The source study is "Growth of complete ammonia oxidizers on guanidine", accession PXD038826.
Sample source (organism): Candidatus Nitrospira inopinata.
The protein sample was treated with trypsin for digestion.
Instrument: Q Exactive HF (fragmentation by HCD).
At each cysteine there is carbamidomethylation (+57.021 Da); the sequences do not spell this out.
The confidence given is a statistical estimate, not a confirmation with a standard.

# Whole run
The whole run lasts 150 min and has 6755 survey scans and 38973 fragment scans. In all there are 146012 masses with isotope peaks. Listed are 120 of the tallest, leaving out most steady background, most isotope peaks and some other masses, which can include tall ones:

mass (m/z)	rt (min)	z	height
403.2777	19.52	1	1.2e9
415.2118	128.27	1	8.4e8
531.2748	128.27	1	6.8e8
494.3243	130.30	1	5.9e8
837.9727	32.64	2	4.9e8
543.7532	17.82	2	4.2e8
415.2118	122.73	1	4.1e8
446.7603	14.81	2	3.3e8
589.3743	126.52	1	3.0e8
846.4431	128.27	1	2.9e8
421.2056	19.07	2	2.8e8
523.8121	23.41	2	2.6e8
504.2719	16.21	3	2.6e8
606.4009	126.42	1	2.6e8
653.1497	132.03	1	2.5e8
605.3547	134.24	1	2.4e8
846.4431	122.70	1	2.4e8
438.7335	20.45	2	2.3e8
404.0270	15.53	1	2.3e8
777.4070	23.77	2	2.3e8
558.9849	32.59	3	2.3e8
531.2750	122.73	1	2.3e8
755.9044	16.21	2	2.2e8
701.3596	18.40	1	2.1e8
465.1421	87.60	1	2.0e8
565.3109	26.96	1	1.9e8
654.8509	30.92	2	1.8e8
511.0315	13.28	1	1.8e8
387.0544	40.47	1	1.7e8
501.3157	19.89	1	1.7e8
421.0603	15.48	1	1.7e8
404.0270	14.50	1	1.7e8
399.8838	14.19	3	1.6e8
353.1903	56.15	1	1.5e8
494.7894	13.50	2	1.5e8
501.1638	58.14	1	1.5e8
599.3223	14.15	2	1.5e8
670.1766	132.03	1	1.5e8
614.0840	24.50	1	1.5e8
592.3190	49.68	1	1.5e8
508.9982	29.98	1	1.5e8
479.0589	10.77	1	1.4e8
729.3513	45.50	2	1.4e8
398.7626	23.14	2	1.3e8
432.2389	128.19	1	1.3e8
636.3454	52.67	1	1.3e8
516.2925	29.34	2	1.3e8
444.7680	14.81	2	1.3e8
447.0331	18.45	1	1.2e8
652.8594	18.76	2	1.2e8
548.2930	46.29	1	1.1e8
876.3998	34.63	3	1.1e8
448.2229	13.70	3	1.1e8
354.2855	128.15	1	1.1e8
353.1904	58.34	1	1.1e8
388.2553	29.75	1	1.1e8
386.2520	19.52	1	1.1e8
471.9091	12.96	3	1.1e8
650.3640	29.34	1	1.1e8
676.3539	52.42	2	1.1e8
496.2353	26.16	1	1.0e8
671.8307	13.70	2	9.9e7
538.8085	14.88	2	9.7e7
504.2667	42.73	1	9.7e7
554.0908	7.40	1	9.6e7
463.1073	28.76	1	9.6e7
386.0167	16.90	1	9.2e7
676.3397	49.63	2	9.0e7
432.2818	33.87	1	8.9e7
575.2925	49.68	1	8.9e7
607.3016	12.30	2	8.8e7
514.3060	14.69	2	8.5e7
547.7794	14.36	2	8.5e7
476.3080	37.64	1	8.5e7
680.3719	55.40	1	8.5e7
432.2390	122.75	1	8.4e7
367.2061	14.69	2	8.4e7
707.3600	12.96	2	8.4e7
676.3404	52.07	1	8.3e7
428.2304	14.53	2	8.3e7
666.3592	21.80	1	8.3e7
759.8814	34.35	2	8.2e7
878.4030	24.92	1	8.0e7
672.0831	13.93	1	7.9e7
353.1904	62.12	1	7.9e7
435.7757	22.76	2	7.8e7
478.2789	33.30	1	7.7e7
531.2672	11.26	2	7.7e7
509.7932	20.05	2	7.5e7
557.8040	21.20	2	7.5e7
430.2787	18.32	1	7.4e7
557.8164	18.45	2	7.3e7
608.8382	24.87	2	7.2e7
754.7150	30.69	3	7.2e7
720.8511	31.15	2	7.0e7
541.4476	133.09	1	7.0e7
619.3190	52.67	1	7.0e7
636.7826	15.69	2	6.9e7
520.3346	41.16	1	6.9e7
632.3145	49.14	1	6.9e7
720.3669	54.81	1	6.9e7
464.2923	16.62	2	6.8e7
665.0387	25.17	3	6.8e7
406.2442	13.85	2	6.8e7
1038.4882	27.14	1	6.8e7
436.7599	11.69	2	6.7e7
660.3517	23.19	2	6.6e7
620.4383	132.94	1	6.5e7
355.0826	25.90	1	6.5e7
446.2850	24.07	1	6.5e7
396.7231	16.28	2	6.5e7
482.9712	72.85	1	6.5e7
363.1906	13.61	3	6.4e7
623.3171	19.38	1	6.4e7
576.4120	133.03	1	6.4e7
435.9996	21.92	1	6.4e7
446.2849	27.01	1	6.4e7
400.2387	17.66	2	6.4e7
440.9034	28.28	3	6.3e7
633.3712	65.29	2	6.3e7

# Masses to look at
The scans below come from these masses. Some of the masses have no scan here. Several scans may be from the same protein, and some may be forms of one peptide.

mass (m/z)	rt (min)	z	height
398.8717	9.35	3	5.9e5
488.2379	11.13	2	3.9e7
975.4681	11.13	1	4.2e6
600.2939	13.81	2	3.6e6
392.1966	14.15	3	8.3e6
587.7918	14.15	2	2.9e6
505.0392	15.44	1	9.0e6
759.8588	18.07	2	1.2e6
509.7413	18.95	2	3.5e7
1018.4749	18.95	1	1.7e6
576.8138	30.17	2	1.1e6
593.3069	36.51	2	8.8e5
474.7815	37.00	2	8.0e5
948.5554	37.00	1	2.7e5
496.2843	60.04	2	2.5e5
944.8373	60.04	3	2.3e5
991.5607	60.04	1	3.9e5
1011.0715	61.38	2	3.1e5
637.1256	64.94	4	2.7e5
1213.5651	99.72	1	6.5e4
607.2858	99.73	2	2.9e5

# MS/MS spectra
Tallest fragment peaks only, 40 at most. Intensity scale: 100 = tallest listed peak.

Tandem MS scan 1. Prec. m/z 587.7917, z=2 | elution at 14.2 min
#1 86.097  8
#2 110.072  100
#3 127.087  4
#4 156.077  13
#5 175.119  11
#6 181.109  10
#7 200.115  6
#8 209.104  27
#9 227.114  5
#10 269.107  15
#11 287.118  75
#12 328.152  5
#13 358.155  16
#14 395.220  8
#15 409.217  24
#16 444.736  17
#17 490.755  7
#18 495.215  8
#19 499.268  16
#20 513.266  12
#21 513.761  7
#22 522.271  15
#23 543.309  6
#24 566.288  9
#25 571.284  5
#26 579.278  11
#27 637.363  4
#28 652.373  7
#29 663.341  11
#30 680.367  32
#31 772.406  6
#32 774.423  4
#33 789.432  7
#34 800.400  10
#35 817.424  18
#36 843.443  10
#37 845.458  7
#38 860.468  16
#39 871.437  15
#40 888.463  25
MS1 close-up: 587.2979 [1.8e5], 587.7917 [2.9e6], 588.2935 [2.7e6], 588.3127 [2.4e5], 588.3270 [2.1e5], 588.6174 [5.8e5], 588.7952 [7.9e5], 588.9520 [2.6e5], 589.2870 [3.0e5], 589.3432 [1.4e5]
Hits:
  (+43.01)-RVMLHHAHM (probable, 85%)
Protein: Putative ABC-type transport system, ATPase and permease component (NITINOP_0489, A0A0S4KQ57, Candidatus Nitrospira)
Annotation: 287.118 = y2 +HM, 358.155 = y3 +A, 495.215 = y4 +H, 200.115 = b1 +(+43.01)-R, 543.309 = b4 +VML, 680.367 = b5 +H, 817.424 = b6 +H, 409.217 = b6++, 888.463 = b7 +A, 444.736 = b7++, 513.266 = b8++ +H, 269.107 = y2-H2O, 663.341 = b5-NH3, 800.400 = b6-NH3, 871.437 = b7-NH3, 652.373 = a5, 789.432 = a6, 860.468 = a7, 579.278 = precursor-NH3++, 181.109 = int. HA-CO, 209.104 = int. HA, 86.097 = L/I immonium, 110.072 = H immonium

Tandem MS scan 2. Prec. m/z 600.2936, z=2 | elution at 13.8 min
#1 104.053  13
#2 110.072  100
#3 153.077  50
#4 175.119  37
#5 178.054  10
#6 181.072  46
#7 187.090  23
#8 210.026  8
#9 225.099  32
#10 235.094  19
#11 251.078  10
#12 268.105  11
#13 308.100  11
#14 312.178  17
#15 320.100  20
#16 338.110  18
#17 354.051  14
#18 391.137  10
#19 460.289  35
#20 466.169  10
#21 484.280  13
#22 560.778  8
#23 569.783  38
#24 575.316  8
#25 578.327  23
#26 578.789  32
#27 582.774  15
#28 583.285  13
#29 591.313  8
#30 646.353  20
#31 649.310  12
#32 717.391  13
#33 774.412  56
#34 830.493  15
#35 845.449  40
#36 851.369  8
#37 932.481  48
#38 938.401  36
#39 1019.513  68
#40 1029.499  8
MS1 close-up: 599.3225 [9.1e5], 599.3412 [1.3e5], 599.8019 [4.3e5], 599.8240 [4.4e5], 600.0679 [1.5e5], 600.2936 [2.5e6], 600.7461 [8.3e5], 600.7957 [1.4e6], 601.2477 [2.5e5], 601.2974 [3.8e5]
Hits:
  (+43.01)-HSSAGAADTLAR (probable, 90%)
Protein: Aspartate carbamoyltransferase (pyrB, A0A0S4KWV7, Candidatus Nitrospira)
Annotation: 175.119 = y1 +R, 460.289 = y4 +TLA, 575.316 = y5 +D, 646.353 = y6 +A, 717.391 = y7 +A, 774.412 = y8 +G, 845.449 = y9 +A, 932.481 = y10 +S, 1019.513 = y11 +S, 181.072 = b1 +(+43.01)-H, 268.105 = b2 +S, 153.077 = a1, 110.072 = H immonium

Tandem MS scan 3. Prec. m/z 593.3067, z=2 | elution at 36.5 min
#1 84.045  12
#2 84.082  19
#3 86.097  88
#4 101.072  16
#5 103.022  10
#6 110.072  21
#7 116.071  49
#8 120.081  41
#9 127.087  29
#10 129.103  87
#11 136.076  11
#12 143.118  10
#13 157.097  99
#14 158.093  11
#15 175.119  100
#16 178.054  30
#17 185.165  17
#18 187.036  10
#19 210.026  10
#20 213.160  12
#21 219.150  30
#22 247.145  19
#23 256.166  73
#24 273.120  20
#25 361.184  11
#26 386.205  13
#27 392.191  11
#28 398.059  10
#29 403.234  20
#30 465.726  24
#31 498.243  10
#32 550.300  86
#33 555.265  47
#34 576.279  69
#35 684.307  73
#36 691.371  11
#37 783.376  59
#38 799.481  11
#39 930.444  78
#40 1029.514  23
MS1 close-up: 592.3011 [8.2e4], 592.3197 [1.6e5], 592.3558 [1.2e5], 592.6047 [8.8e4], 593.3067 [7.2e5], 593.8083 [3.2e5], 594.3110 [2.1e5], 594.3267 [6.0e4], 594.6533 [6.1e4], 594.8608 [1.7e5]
Hits:
  (+43.01)-IVFVEGHGER (probable, 85%)
Protein: ABC-type uncharacterized transport system domain-containing protein (NITINOP_1700, A0A0S4KQF7, Candidatus Nitrospira)
Annotation: 175.119 = y1 +R, 361.184 = y3 +GE, 498.243 = y4 +H, 555.265 = y5 +G, 684.307 = y6 +E, 783.376 = y7 +V, 392.191 = y7++, 930.444 = y8 +F, 465.726 = y8++, 1029.514 = y9 +V, 157.097 = b1 +(+43.01)-I, 256.166 = b2 +V, 403.234 = b3 +F, 158.093 = y1-NH3, 129.103 = a1, 219.150 = int. VF-CO, 247.145 = int. VF, 84.045 = E-H2O immonium, 86.097 = L/I immonium, 110.072 = H immonium, 120.081 = F immonium

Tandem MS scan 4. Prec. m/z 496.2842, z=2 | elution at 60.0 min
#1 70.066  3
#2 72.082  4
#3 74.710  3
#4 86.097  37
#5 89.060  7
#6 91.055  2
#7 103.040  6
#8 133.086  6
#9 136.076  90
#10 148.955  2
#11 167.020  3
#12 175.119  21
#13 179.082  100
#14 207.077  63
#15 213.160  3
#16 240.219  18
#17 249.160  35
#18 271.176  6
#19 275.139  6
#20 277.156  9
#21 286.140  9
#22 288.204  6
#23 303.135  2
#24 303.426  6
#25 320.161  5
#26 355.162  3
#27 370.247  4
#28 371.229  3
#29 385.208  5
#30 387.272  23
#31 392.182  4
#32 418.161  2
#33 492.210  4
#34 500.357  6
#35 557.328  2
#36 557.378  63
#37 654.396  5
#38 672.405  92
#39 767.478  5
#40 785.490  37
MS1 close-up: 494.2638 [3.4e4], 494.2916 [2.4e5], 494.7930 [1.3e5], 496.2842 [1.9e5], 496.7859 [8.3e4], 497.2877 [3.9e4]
Hits:
  (+43.01)-YLDGIVIR (probable, 85%)
Protein: Ornithine carbamoyltransferase (argF, A0A0S4KX58, Candidatus Nitrospira)
Annotation: 175.119 = y1 +R, 288.204 = y2 +I, 387.272 = y3 +V, 500.357 = y4 +I, 557.378 = y5 +G, 672.405 = y6 +D, 785.490 = y7 +L, 207.077 = b1 +(+43.01)-Y, 320.161 = b2 +L, 492.210 = b4 +DG, 271.176 = y2-NH3, 370.247 = y3-NH3, 654.396 = y6-H2O, 767.478 = y7-H2O, 179.082 = a1, 213.160 = int. IV, 286.140 = int. LDG, 385.208 = int. DGIV, 72.082 = V immonium, 86.097 = L/I immonium, 136.076 = Y immonium

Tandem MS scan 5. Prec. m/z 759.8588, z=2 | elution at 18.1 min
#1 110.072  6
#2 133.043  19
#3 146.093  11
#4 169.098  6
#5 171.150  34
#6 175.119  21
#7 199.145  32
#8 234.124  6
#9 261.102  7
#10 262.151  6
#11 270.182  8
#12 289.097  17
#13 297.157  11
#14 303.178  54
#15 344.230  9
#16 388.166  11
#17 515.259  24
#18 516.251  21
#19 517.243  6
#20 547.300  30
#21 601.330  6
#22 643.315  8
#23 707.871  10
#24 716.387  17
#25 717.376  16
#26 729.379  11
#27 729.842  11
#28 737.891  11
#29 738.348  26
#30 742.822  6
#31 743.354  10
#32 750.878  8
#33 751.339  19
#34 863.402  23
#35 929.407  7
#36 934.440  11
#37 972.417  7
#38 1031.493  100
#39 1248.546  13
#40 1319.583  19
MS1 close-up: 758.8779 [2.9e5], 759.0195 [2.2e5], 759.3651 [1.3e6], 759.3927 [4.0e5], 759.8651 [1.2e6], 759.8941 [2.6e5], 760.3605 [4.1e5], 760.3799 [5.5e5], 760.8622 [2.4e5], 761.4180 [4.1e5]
Hits:
  VVAGCPAGYQPDQR as its M+1 isotope (probable, 90%)
Protein: Ornithine carbamoyltransferase (argF, A0A0S4KX58, Candidatus Nitrospira)
Annotation: 175.119 = y1 +R, 303.178 = y2 +Q, 515.259 = y4 +PD, 643.315 = y5 +Q, 863.402 = y7 +GY, 934.440 = y8 +A, 1031.493 = y9 +P, 516.251 = y9++, 1248.546 = y11 +GC, 1319.583 = y12 +A, 199.145 = b2 +VV, 270.182 = b3 +A, 171.150 = a2, 169.098 = int. PA, 289.097 = int. AGC, 388.166 = int. VAGC, 517.243 = int. PAGYQ, 133.043 = C(cam) immonium

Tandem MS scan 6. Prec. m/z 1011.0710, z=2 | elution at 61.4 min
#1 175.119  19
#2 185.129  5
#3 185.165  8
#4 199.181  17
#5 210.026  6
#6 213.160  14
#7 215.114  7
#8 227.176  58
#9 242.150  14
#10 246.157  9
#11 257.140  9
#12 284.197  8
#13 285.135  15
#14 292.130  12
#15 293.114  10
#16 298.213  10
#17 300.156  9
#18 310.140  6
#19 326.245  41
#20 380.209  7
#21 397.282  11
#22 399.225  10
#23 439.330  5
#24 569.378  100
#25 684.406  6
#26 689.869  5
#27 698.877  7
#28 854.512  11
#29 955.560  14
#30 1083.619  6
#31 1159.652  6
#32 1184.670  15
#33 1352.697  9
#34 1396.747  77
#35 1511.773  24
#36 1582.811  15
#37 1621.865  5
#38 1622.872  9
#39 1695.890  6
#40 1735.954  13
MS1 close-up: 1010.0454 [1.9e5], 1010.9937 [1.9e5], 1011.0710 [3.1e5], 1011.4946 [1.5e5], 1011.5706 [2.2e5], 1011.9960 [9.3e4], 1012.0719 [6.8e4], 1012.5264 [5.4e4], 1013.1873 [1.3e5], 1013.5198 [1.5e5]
Hits:
  LLVLADPDTQTGLDPLLAR (confident, 99%)
Protein: ABC-type uncharacterized transport system domain-containing protein (NITINOP_1700, A0A0S4KQF7, Candidatus Nitrospira)
Annotation: 175.119 = y1 +R, 246.157 = y2 +A, 569.378 = y5 +PLL, 684.406 = y6 +D, 854.512 = y8 +GL, 955.560 = y9 +T, 1083.619 = y10 +Q, 1184.670 = y11 +T, 1396.747 = y13 +PD, 698.877 = y13++, 1511.773 = y14 +D, 1582.811 = y15 +A, 1695.890 = y16 +L, 227.176 = b2 +LL, 326.245 = b3 +V, 439.330 = b4 +L, 689.869 = y13-H2O++, 199.181 = a2, 185.129 = int. LA, 185.165 = int. LV-CO, 213.160 = int. LV, 284.197 = int. VLA, 298.213 = int. LLA, 300.156 = int. LAD, 397.282 = int. LVLA, 399.225 = int. VLAD

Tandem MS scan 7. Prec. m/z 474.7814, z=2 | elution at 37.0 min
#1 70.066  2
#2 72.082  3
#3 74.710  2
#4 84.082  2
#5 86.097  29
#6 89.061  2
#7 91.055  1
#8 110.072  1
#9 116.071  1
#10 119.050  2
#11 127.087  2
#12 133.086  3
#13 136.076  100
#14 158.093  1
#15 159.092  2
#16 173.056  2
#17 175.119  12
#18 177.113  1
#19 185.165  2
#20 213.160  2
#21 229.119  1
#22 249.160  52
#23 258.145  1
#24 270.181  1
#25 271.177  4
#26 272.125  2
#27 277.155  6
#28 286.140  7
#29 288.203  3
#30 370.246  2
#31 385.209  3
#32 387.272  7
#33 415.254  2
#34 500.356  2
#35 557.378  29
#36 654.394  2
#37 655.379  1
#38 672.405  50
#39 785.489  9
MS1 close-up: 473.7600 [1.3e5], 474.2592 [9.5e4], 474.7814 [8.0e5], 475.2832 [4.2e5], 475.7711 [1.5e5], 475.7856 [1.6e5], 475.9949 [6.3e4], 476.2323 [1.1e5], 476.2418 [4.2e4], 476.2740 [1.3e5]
Relative to scan 4, the neutral mass is about 43.01 Da lighter. Shared peaks include that scan's y1, y2, y3, y4, y5, y6 and y7. Shifted by that mass: that scan's b2 to 277.155.
Hits:
  YLDGIVIR (confident, 99%)
Protein: Ornithine carbamoyltransferase (argF, A0A0S4KX58, Candidatus Nitrospira)
Annotation: 175.119 = y1 +R, 288.203 = y2 +I, 387.272 = y3 +V, 500.356 = y4 +I, 557.378 = y5 +G, 672.405 = y6 +D, 785.489 = y7 +L, 277.155 = b2 +YL, 158.093 = y1-NH3, 271.177 = y2-NH3, 370.246 = y3-NH3, 654.394 = y6-H2O, 655.379 = y6-NH3, 249.160 = a2, 173.056 = int. DG, 185.165 = int. IV-CO, 213.160 = int. IV, 229.119 = int. LD, 270.181 = int. GIV, 286.140 = int. LDG, 385.209 = int. DGIV, 72.082 = V immonium, 86.097 = L/I immonium, 136.076 = Y immonium

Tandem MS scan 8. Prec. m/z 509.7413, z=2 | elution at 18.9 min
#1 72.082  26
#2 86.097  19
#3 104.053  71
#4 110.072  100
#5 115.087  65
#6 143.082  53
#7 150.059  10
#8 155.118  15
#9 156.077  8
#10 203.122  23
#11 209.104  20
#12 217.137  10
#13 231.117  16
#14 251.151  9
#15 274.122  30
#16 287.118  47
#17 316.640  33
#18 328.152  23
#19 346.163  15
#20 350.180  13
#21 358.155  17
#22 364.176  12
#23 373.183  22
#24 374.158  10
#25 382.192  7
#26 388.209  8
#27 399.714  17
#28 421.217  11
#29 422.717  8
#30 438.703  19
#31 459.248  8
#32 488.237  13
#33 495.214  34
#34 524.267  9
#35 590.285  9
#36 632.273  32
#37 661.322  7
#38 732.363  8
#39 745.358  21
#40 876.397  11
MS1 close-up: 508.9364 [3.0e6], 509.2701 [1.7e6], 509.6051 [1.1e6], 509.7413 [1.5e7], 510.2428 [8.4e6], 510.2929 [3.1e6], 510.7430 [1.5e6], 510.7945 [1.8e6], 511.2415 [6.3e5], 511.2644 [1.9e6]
Against scan 1, the neutral mass is about 156.10 Da lighter. The peaks in common include that scan's y2, y3 and y4. Moved by the same mass: scan 1's b5 to 524.267 (b4 here), b6 to 661.322 (b5 here), b7 to 732.363 (b6 here).
Hits:
  (+43.01)-VMLHHAHM (probable, 85%)
Protein: Putative ABC-type transport system, ATPase and permease component (NITINOP_0489, A0A0S4KQ57, Candidatus Nitrospira)
Annotation: 150.059 = y1 +M, 287.118 = y2 +H, 358.155 = y3 +A, 495.214 = y4 +H, 632.273 = y5 +H, 316.640 = y5++, 745.358 = y6 +L, 373.183 = y6++, 876.397 = y7 +M, 438.703 = y7++, 143.082 = b1 +(+43.01)-V, 274.122 = b2 +M, 524.267 = b4 +LH, 661.322 = b5 +H, 732.363 = b6 +A, 115.087 = a1, 209.104 = int. HA, 251.151 = int. LH, 346.163 = int. HHA, 382.192 = int. MLH, 388.209 = int. LHH, 459.248 = int. LHHA, 72.082 = V immonium, 86.097 = L/I immonium, 104.053 = M immonium, 110.072 = H immonium

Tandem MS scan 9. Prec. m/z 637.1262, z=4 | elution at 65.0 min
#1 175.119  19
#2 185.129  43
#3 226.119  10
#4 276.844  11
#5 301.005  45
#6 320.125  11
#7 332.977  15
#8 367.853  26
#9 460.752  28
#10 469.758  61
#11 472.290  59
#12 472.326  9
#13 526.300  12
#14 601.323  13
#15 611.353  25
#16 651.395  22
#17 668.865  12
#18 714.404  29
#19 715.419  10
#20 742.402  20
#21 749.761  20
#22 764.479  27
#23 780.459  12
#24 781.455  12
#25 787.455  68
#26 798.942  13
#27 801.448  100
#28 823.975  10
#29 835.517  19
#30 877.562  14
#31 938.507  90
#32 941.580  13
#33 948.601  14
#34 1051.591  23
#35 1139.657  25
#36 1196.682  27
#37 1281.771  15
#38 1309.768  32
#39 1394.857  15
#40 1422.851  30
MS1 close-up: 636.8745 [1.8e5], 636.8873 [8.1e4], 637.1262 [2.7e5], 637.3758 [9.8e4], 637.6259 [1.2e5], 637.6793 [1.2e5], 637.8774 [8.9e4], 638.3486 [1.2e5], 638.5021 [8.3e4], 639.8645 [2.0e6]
Hits:
  AILGRPQVLIFDGLIHSLEPSLR as its M+1 isotope (confident, 99%)
Protein: Putative ABC-type transport system, ATPase and permease component (NITINOP_0489, A0A0S4KQ57, Candidatus Nitrospira)
Annotation: 175.119 = y1 +R, 472.290 = y4 +PSL, 801.448 = y7 +SLE, 938.507 = y8 +H, 469.758 = y8++, 1051.591 = y9 +I, 526.300 = y9++, 611.353 = y11++ +GL, 668.865 = y12++ +D, 742.402 = y13++ +F, 798.942 = y14++ +I, 749.761 = y20+++, 787.455 = y21+++ +L, 185.129 = b2 +AI, 835.517 = b8, 948.601 = b9 +L, 460.752 = y8-H2O++, 226.119 = int. PQ, 320.125 = int. FDG

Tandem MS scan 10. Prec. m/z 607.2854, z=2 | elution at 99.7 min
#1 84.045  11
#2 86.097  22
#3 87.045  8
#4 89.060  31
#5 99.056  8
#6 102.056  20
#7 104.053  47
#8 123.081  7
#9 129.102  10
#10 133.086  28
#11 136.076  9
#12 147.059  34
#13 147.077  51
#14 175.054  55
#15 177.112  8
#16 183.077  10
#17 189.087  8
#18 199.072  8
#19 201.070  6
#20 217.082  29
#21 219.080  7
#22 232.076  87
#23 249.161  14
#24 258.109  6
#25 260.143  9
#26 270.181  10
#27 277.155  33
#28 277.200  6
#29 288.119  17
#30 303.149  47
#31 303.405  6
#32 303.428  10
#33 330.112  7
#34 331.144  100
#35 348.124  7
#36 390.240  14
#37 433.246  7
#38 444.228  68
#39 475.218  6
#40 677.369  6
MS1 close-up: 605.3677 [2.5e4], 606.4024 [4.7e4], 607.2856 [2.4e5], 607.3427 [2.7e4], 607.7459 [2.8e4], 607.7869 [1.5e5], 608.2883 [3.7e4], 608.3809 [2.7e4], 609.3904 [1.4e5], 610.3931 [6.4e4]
Hits:
  (+43.01)-MGVLYLMSEAG (probable, 90%)
Protein: Aspartate carbamoyltransferase (pyrB, A0A0S4KWV7, Candidatus Nitrospira)
Annotation: 147.077 = y2 +AG, 175.054 = b1 +(+43.01)-M, 232.076 = b2 +G, 331.144 = b3 +V, 444.228 = b4 +L, 258.109 = y3-H2O, 147.059 = a1, 303.149 = a3, 189.087 = int. SE-CO, 199.072 = int. SE-H2O, 201.070 = int. MS-H2O, 217.082 = int. SE, 219.080 = int. MS, 249.161 = int. LY-CO, 270.181 = int. GVL, 277.155 = int. LY, 288.119 = int. SEA, 330.112 = int. MSE-H2O, 348.124 = int. MSE, 390.240 = int. LYL, 433.246 = int. GVLY, 84.045 = E-H2O immonium, 86.097 = L/I immonium, 102.056 = E immonium, 104.053 = M immonium, 136.076 = Y immonium

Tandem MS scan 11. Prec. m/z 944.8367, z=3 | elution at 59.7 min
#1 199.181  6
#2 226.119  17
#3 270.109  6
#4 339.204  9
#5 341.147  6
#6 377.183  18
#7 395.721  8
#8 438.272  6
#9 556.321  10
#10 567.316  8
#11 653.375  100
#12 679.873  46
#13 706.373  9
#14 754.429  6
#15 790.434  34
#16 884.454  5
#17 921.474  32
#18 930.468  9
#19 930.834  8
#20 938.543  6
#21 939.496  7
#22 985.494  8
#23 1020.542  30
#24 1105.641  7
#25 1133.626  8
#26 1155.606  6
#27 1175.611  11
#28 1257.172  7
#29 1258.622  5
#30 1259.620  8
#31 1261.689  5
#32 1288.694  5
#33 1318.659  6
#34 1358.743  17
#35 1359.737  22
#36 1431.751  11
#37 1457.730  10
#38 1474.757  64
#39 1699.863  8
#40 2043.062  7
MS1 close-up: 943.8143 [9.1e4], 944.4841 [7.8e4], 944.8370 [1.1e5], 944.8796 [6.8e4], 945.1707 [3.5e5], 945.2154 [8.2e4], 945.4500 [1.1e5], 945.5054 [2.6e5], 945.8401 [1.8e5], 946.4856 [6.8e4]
Hits:
  (+43.01)-LYGLTAERVELADPGAIVMHPGPINR (probable, 85%)
Protein: Aspartate carbamoyltransferase (pyrB, A0A0S4KWV7, Candidatus Nitrospira)
Annotation: 556.321 = y5, 653.375 = y6 +P, 790.434 = y7 +H, 395.721 = y7++, 921.474 = y8 +M, 1020.542 = y9 +V, 1133.626 = y10 +I, 567.316 = y10++, 1261.689 = y12 +GA, 1358.743 = y13 +P, 679.873 = y13++, 1257.172 = y24++, 377.183 = b3 +(+43.01)-LYG, 1175.611 = b10, 1288.694 = b11 +L, 1359.737 = b12 +A, 1474.757 = b13 +D, 1699.863 = b16 +PGA, 2043.062 = b19 +IVM, 930.468 = b8-NH3, 1457.730 = b13-NH3, 226.119 = int. PGA, 270.109 = int. DPG, 339.204 = int. PGAI, 341.147 = int. ADPG, 438.272 = int. PGAIV

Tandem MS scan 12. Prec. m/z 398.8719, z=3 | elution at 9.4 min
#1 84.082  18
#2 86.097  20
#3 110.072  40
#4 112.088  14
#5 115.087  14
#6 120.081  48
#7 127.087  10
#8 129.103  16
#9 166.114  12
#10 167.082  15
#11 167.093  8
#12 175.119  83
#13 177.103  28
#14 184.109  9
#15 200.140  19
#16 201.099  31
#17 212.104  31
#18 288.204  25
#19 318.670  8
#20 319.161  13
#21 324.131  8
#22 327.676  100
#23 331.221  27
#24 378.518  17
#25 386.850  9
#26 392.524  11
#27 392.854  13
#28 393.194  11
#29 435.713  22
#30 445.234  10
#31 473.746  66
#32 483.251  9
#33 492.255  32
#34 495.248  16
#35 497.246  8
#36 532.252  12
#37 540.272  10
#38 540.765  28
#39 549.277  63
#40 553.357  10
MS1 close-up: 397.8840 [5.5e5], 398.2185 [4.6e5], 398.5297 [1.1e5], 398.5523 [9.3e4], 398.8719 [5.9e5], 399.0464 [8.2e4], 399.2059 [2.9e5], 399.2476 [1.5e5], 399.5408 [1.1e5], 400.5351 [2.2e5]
Hits:
  PNLTDHADRR (confident, 99%)
Protein: Putative ABC-type transport system, ATPase and permease component (NITINOP_0489, A0A0S4KQ57, Candidatus Nitrospira)
Annotation: 175.119 = y1 +R, 331.221 = y2 +R, 166.114 = y2++, 327.676 = y5++ +HAD, 435.713 = y7++ +TD, 492.255 = y8++ +L, 549.277 = y9++ +N, 212.104 = b2 +PN, 318.670 = y5-H2O++, 319.161 = y5-NH3++, 483.251 = y8-H2O++, 540.272 = y9-H2O++, 540.765 = y9-NH3++, 184.109 = a2, 393.194 = precursor-NH3+++, 324.131 = int. DHA, 86.097 = L/I immonium, 110.072 = H immonium, 112.088 = R-NH3 immonium

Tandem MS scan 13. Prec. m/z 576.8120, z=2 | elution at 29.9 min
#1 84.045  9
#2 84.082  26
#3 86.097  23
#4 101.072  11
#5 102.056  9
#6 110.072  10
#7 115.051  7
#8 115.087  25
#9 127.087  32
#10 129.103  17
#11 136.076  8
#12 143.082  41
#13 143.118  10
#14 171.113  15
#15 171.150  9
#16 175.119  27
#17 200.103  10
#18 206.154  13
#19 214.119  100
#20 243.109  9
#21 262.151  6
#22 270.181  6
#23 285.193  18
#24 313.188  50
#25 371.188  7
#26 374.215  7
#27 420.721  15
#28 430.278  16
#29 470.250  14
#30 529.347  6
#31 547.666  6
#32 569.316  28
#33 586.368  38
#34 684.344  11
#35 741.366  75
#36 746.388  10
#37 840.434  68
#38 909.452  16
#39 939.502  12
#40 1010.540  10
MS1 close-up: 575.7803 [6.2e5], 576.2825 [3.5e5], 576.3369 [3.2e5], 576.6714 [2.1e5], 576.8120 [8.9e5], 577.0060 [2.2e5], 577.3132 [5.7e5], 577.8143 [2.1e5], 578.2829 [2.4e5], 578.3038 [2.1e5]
Hits:
  (+43.01)-VAVVGDVAHSR (probable, 90%)
Protein: Aspartate carbamoyltransferase (pyrB, A0A0S4KWV7, Candidatus Nitrospira)
Annotation: 175.119 = y1 +R, 262.151 = y2 +S, 470.250 = y4 +AH, 569.316 = y5 +V, 684.344 = y6 +D, 741.366 = y7 +G, 371.188 = y7++, 840.434 = y8 +V, 420.721 = y8++, 939.502 = y9 +V, 1010.540 = y10 +A, 143.082 = b1 +(+43.01)-V, 214.119 = b2 +A, 313.188 = b3 +V, 115.087 = a1, 285.193 = a3, 143.118 = int. AV-CO, 171.113 = int. AV, 270.181 = int. AVV, 110.072 = H immonium

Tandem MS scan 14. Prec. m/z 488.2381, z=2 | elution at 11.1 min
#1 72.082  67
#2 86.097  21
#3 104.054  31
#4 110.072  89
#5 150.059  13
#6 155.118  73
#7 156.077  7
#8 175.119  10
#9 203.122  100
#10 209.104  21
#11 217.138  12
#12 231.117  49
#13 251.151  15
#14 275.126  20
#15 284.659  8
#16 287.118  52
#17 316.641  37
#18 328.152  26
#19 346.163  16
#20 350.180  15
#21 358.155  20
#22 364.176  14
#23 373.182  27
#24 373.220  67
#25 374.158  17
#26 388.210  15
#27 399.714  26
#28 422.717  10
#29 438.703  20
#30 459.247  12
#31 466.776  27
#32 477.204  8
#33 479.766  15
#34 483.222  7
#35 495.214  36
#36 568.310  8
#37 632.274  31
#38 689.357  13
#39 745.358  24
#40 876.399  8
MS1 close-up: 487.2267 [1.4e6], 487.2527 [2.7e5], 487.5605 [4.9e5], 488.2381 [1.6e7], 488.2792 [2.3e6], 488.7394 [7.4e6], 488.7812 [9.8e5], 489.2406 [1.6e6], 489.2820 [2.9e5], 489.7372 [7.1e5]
Relative to scan 8, the neutral mass is about 43.01 Da lighter. Recurring here: scan 8's y3, y4, y5, y5++, y6, y6++, y7 and y7++. Shifted by that mass: that scan's b2 to 231.117, b6 to 689.357.
Hits:
  VMLHHAHM (confident, 99%)
Protein: Putative ABC-type transport system, ATPase and permease component (NITINOP_0489, A0A0S4KQ57, Candidatus Nitrospira)
Annotation: 150.059 = y1 +M, 287.118 = y2 +H, 358.155 = y3 +A, 495.214 = y4 +H, 632.274 = y5 +H, 316.641 = y5++, 745.358 = y6 +L, 373.182 = y6++, 876.399 = y7 +M, 438.703 = y7++, 231.117 = b2 +VM, 689.357 = b6, 477.204 = y4-H2O, 203.122 = a2, 209.104 = int. HA, 251.151 = int. LH, 275.126 = int. HH, 346.163 = int. HHA, 388.210 = int. LHH, 459.247 = int. LHHA, 483.222 = int. HHAH, 72.082 = V immonium, 86.097 = L/I immonium, 104.054 = M immonium, 110.072 = H immonium

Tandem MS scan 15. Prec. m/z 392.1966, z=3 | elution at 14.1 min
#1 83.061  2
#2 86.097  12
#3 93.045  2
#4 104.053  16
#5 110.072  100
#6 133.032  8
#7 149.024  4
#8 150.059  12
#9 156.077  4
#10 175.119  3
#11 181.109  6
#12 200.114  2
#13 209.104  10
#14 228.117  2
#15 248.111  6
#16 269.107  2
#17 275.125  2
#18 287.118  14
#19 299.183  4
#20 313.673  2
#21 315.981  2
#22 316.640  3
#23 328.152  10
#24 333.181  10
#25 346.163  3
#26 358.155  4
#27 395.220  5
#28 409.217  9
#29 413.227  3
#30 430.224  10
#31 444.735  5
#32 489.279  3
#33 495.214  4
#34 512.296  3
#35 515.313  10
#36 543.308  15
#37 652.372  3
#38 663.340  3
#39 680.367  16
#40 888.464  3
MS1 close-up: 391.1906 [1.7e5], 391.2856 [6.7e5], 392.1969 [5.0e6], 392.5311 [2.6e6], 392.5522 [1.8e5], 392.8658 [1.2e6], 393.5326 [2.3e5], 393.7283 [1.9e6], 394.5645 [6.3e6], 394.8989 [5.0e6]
Same neutral mass as scan 1, in a different charge state and at about the same time. The peaks in common include that scan's b4, b5, b6++, b7, b7++, y2, y3 and y4.
Hits:
  (+43.01)-RVMLHHAHM (probable, 85%)
Protein: Putative ABC-type transport system, ATPase and permease component (NITINOP_0489, A0A0S4KQ57, Candidatus Nitrospira)
Annotation: 150.059 = y1 +M, 287.118 = y2 +H, 358.155 = y3 +A, 495.214 = y4 +H, 248.111 = y4++, 316.640 = y5++ +H, 200.114 = b1 +(+43.01)-R, 299.183 = b2 +V, 430.224 = b3 +M, 543.308 = b4 +L, 680.367 = b5 +H, 409.217 = b6++ +H, 888.464 = b7 +A, 444.735 = b7++, 269.107 = y2-H2O, 663.340 = b5-NH3, 515.313 = a4, 652.372 = a5, 181.109 = int. HA-CO, 209.104 = int. HA, 275.125 = int. HH, 346.163 = int. HHA, 86.097 = L/I immonium, 104.053 = M immonium, 110.072 = H immonium

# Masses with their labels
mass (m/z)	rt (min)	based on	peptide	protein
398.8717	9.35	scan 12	PNLTDHADRR	Putative ABC-type transport system, ATPase and permease component (A0A0S4KQ57)
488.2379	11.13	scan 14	VMLHHAHM	Putative ABC-type transport system, ATPase and permease component (A0A0S4KQ57)
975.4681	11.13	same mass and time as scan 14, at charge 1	VMLHHAHM	Putative ABC-type transport system, ATPase and permease component (A0A0S4KQ57)
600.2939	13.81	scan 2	(+43.01)-HSSAGAADTLAR	pyrB
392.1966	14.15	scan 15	(+43.01)-RVMLHHAHM	Putative ABC-type transport system, ATPase and permease component (A0A0S4KQ57)
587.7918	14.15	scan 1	(+43.01)-RVMLHHAHM	Putative ABC-type transport system, ATPase and permease component (A0A0S4KQ57)
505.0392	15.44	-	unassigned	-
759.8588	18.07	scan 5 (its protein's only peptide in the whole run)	VVAGCPAGYQPDQR as its M+1 isotope	argF (rests on one peptide)
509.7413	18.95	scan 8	(+43.01)-VMLHHAHM	Putative ABC-type transport system, ATPase and permease component (A0A0S4KQ57)
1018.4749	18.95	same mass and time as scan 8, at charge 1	(+43.01)-VMLHHAHM	Putative ABC-type transport system, ATPase and permease component (A0A0S4KQ57)
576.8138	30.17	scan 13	(+43.01)-VAVVGDVAHSR	pyrB
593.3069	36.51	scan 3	(+43.01)-IVFVEGHGER	ABC-type uncharacterized transport system domain-containing protein (A0A0S4KQF7)
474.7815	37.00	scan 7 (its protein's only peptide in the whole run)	YLDGIVIR	argF (rests on one peptide)
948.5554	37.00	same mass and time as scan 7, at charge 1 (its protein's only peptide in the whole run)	YLDGIVIR	argF (rests on one peptide)
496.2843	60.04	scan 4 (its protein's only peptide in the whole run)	(+43.01)-YLDGIVIR	argF (rests on one peptide)
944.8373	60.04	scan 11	(+43.01)-LYGLTAERVELADPGAIVMHPGPINR	pyrB
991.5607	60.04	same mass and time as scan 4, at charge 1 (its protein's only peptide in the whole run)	(+43.01)-YLDGIVIR	argF (rests on one peptide)
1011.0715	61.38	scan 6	LLVLADPDTQTGLDPLLAR	ABC-type uncharacterized transport system domain-containing protein (A0A0S4KQF7)
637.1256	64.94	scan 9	AILGRPQVLIFDGLIHSLEPSLR as its M+1 isotope	Putative ABC-type transport system, ATPase and permease component (A0A0S4KQ57)
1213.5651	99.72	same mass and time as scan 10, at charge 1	(+43.01)-MGVLYLMSEAG	pyrB
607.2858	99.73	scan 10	(+43.01)-MGVLYLMSEAG	pyrB

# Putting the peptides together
- Scans 1, 8, 9, 12, 14 and 15: 4 peptides of Putative ABC-type transport system, ATPase and permease component (NITINOP_0489, A0A0S4KQ57, Candidatus Nitrospira). These scans cover residues 496-518 and 541-558 of its 558 residues.
- Scans 2, 10, 11 and 13: 4 peptides of Aspartate carbamoyltransferase (pyrB, A0A0S4KWV7, Candidatus Nitrospira). These scans cover residues 109-120, 159-169, 243-268 and 296-306 of its 306 residues.
- Scans 3 and 6: 2 peptides of ABC-type uncharacterized transport system domain-containing protein (NITINOP_1700, A0A0S4KQF7, Candidatus Nitrospira). These scans cover residues 209-218 and 287-305 of its 507 residues.
- Scans 4, 5 and 7: 2 peptides of Ornithine carbamoyltransferase (argF, A0A0S4KX58, Candidatus Nitrospira). These scans cover residues 109-116 and 190-203 of its 324 residues.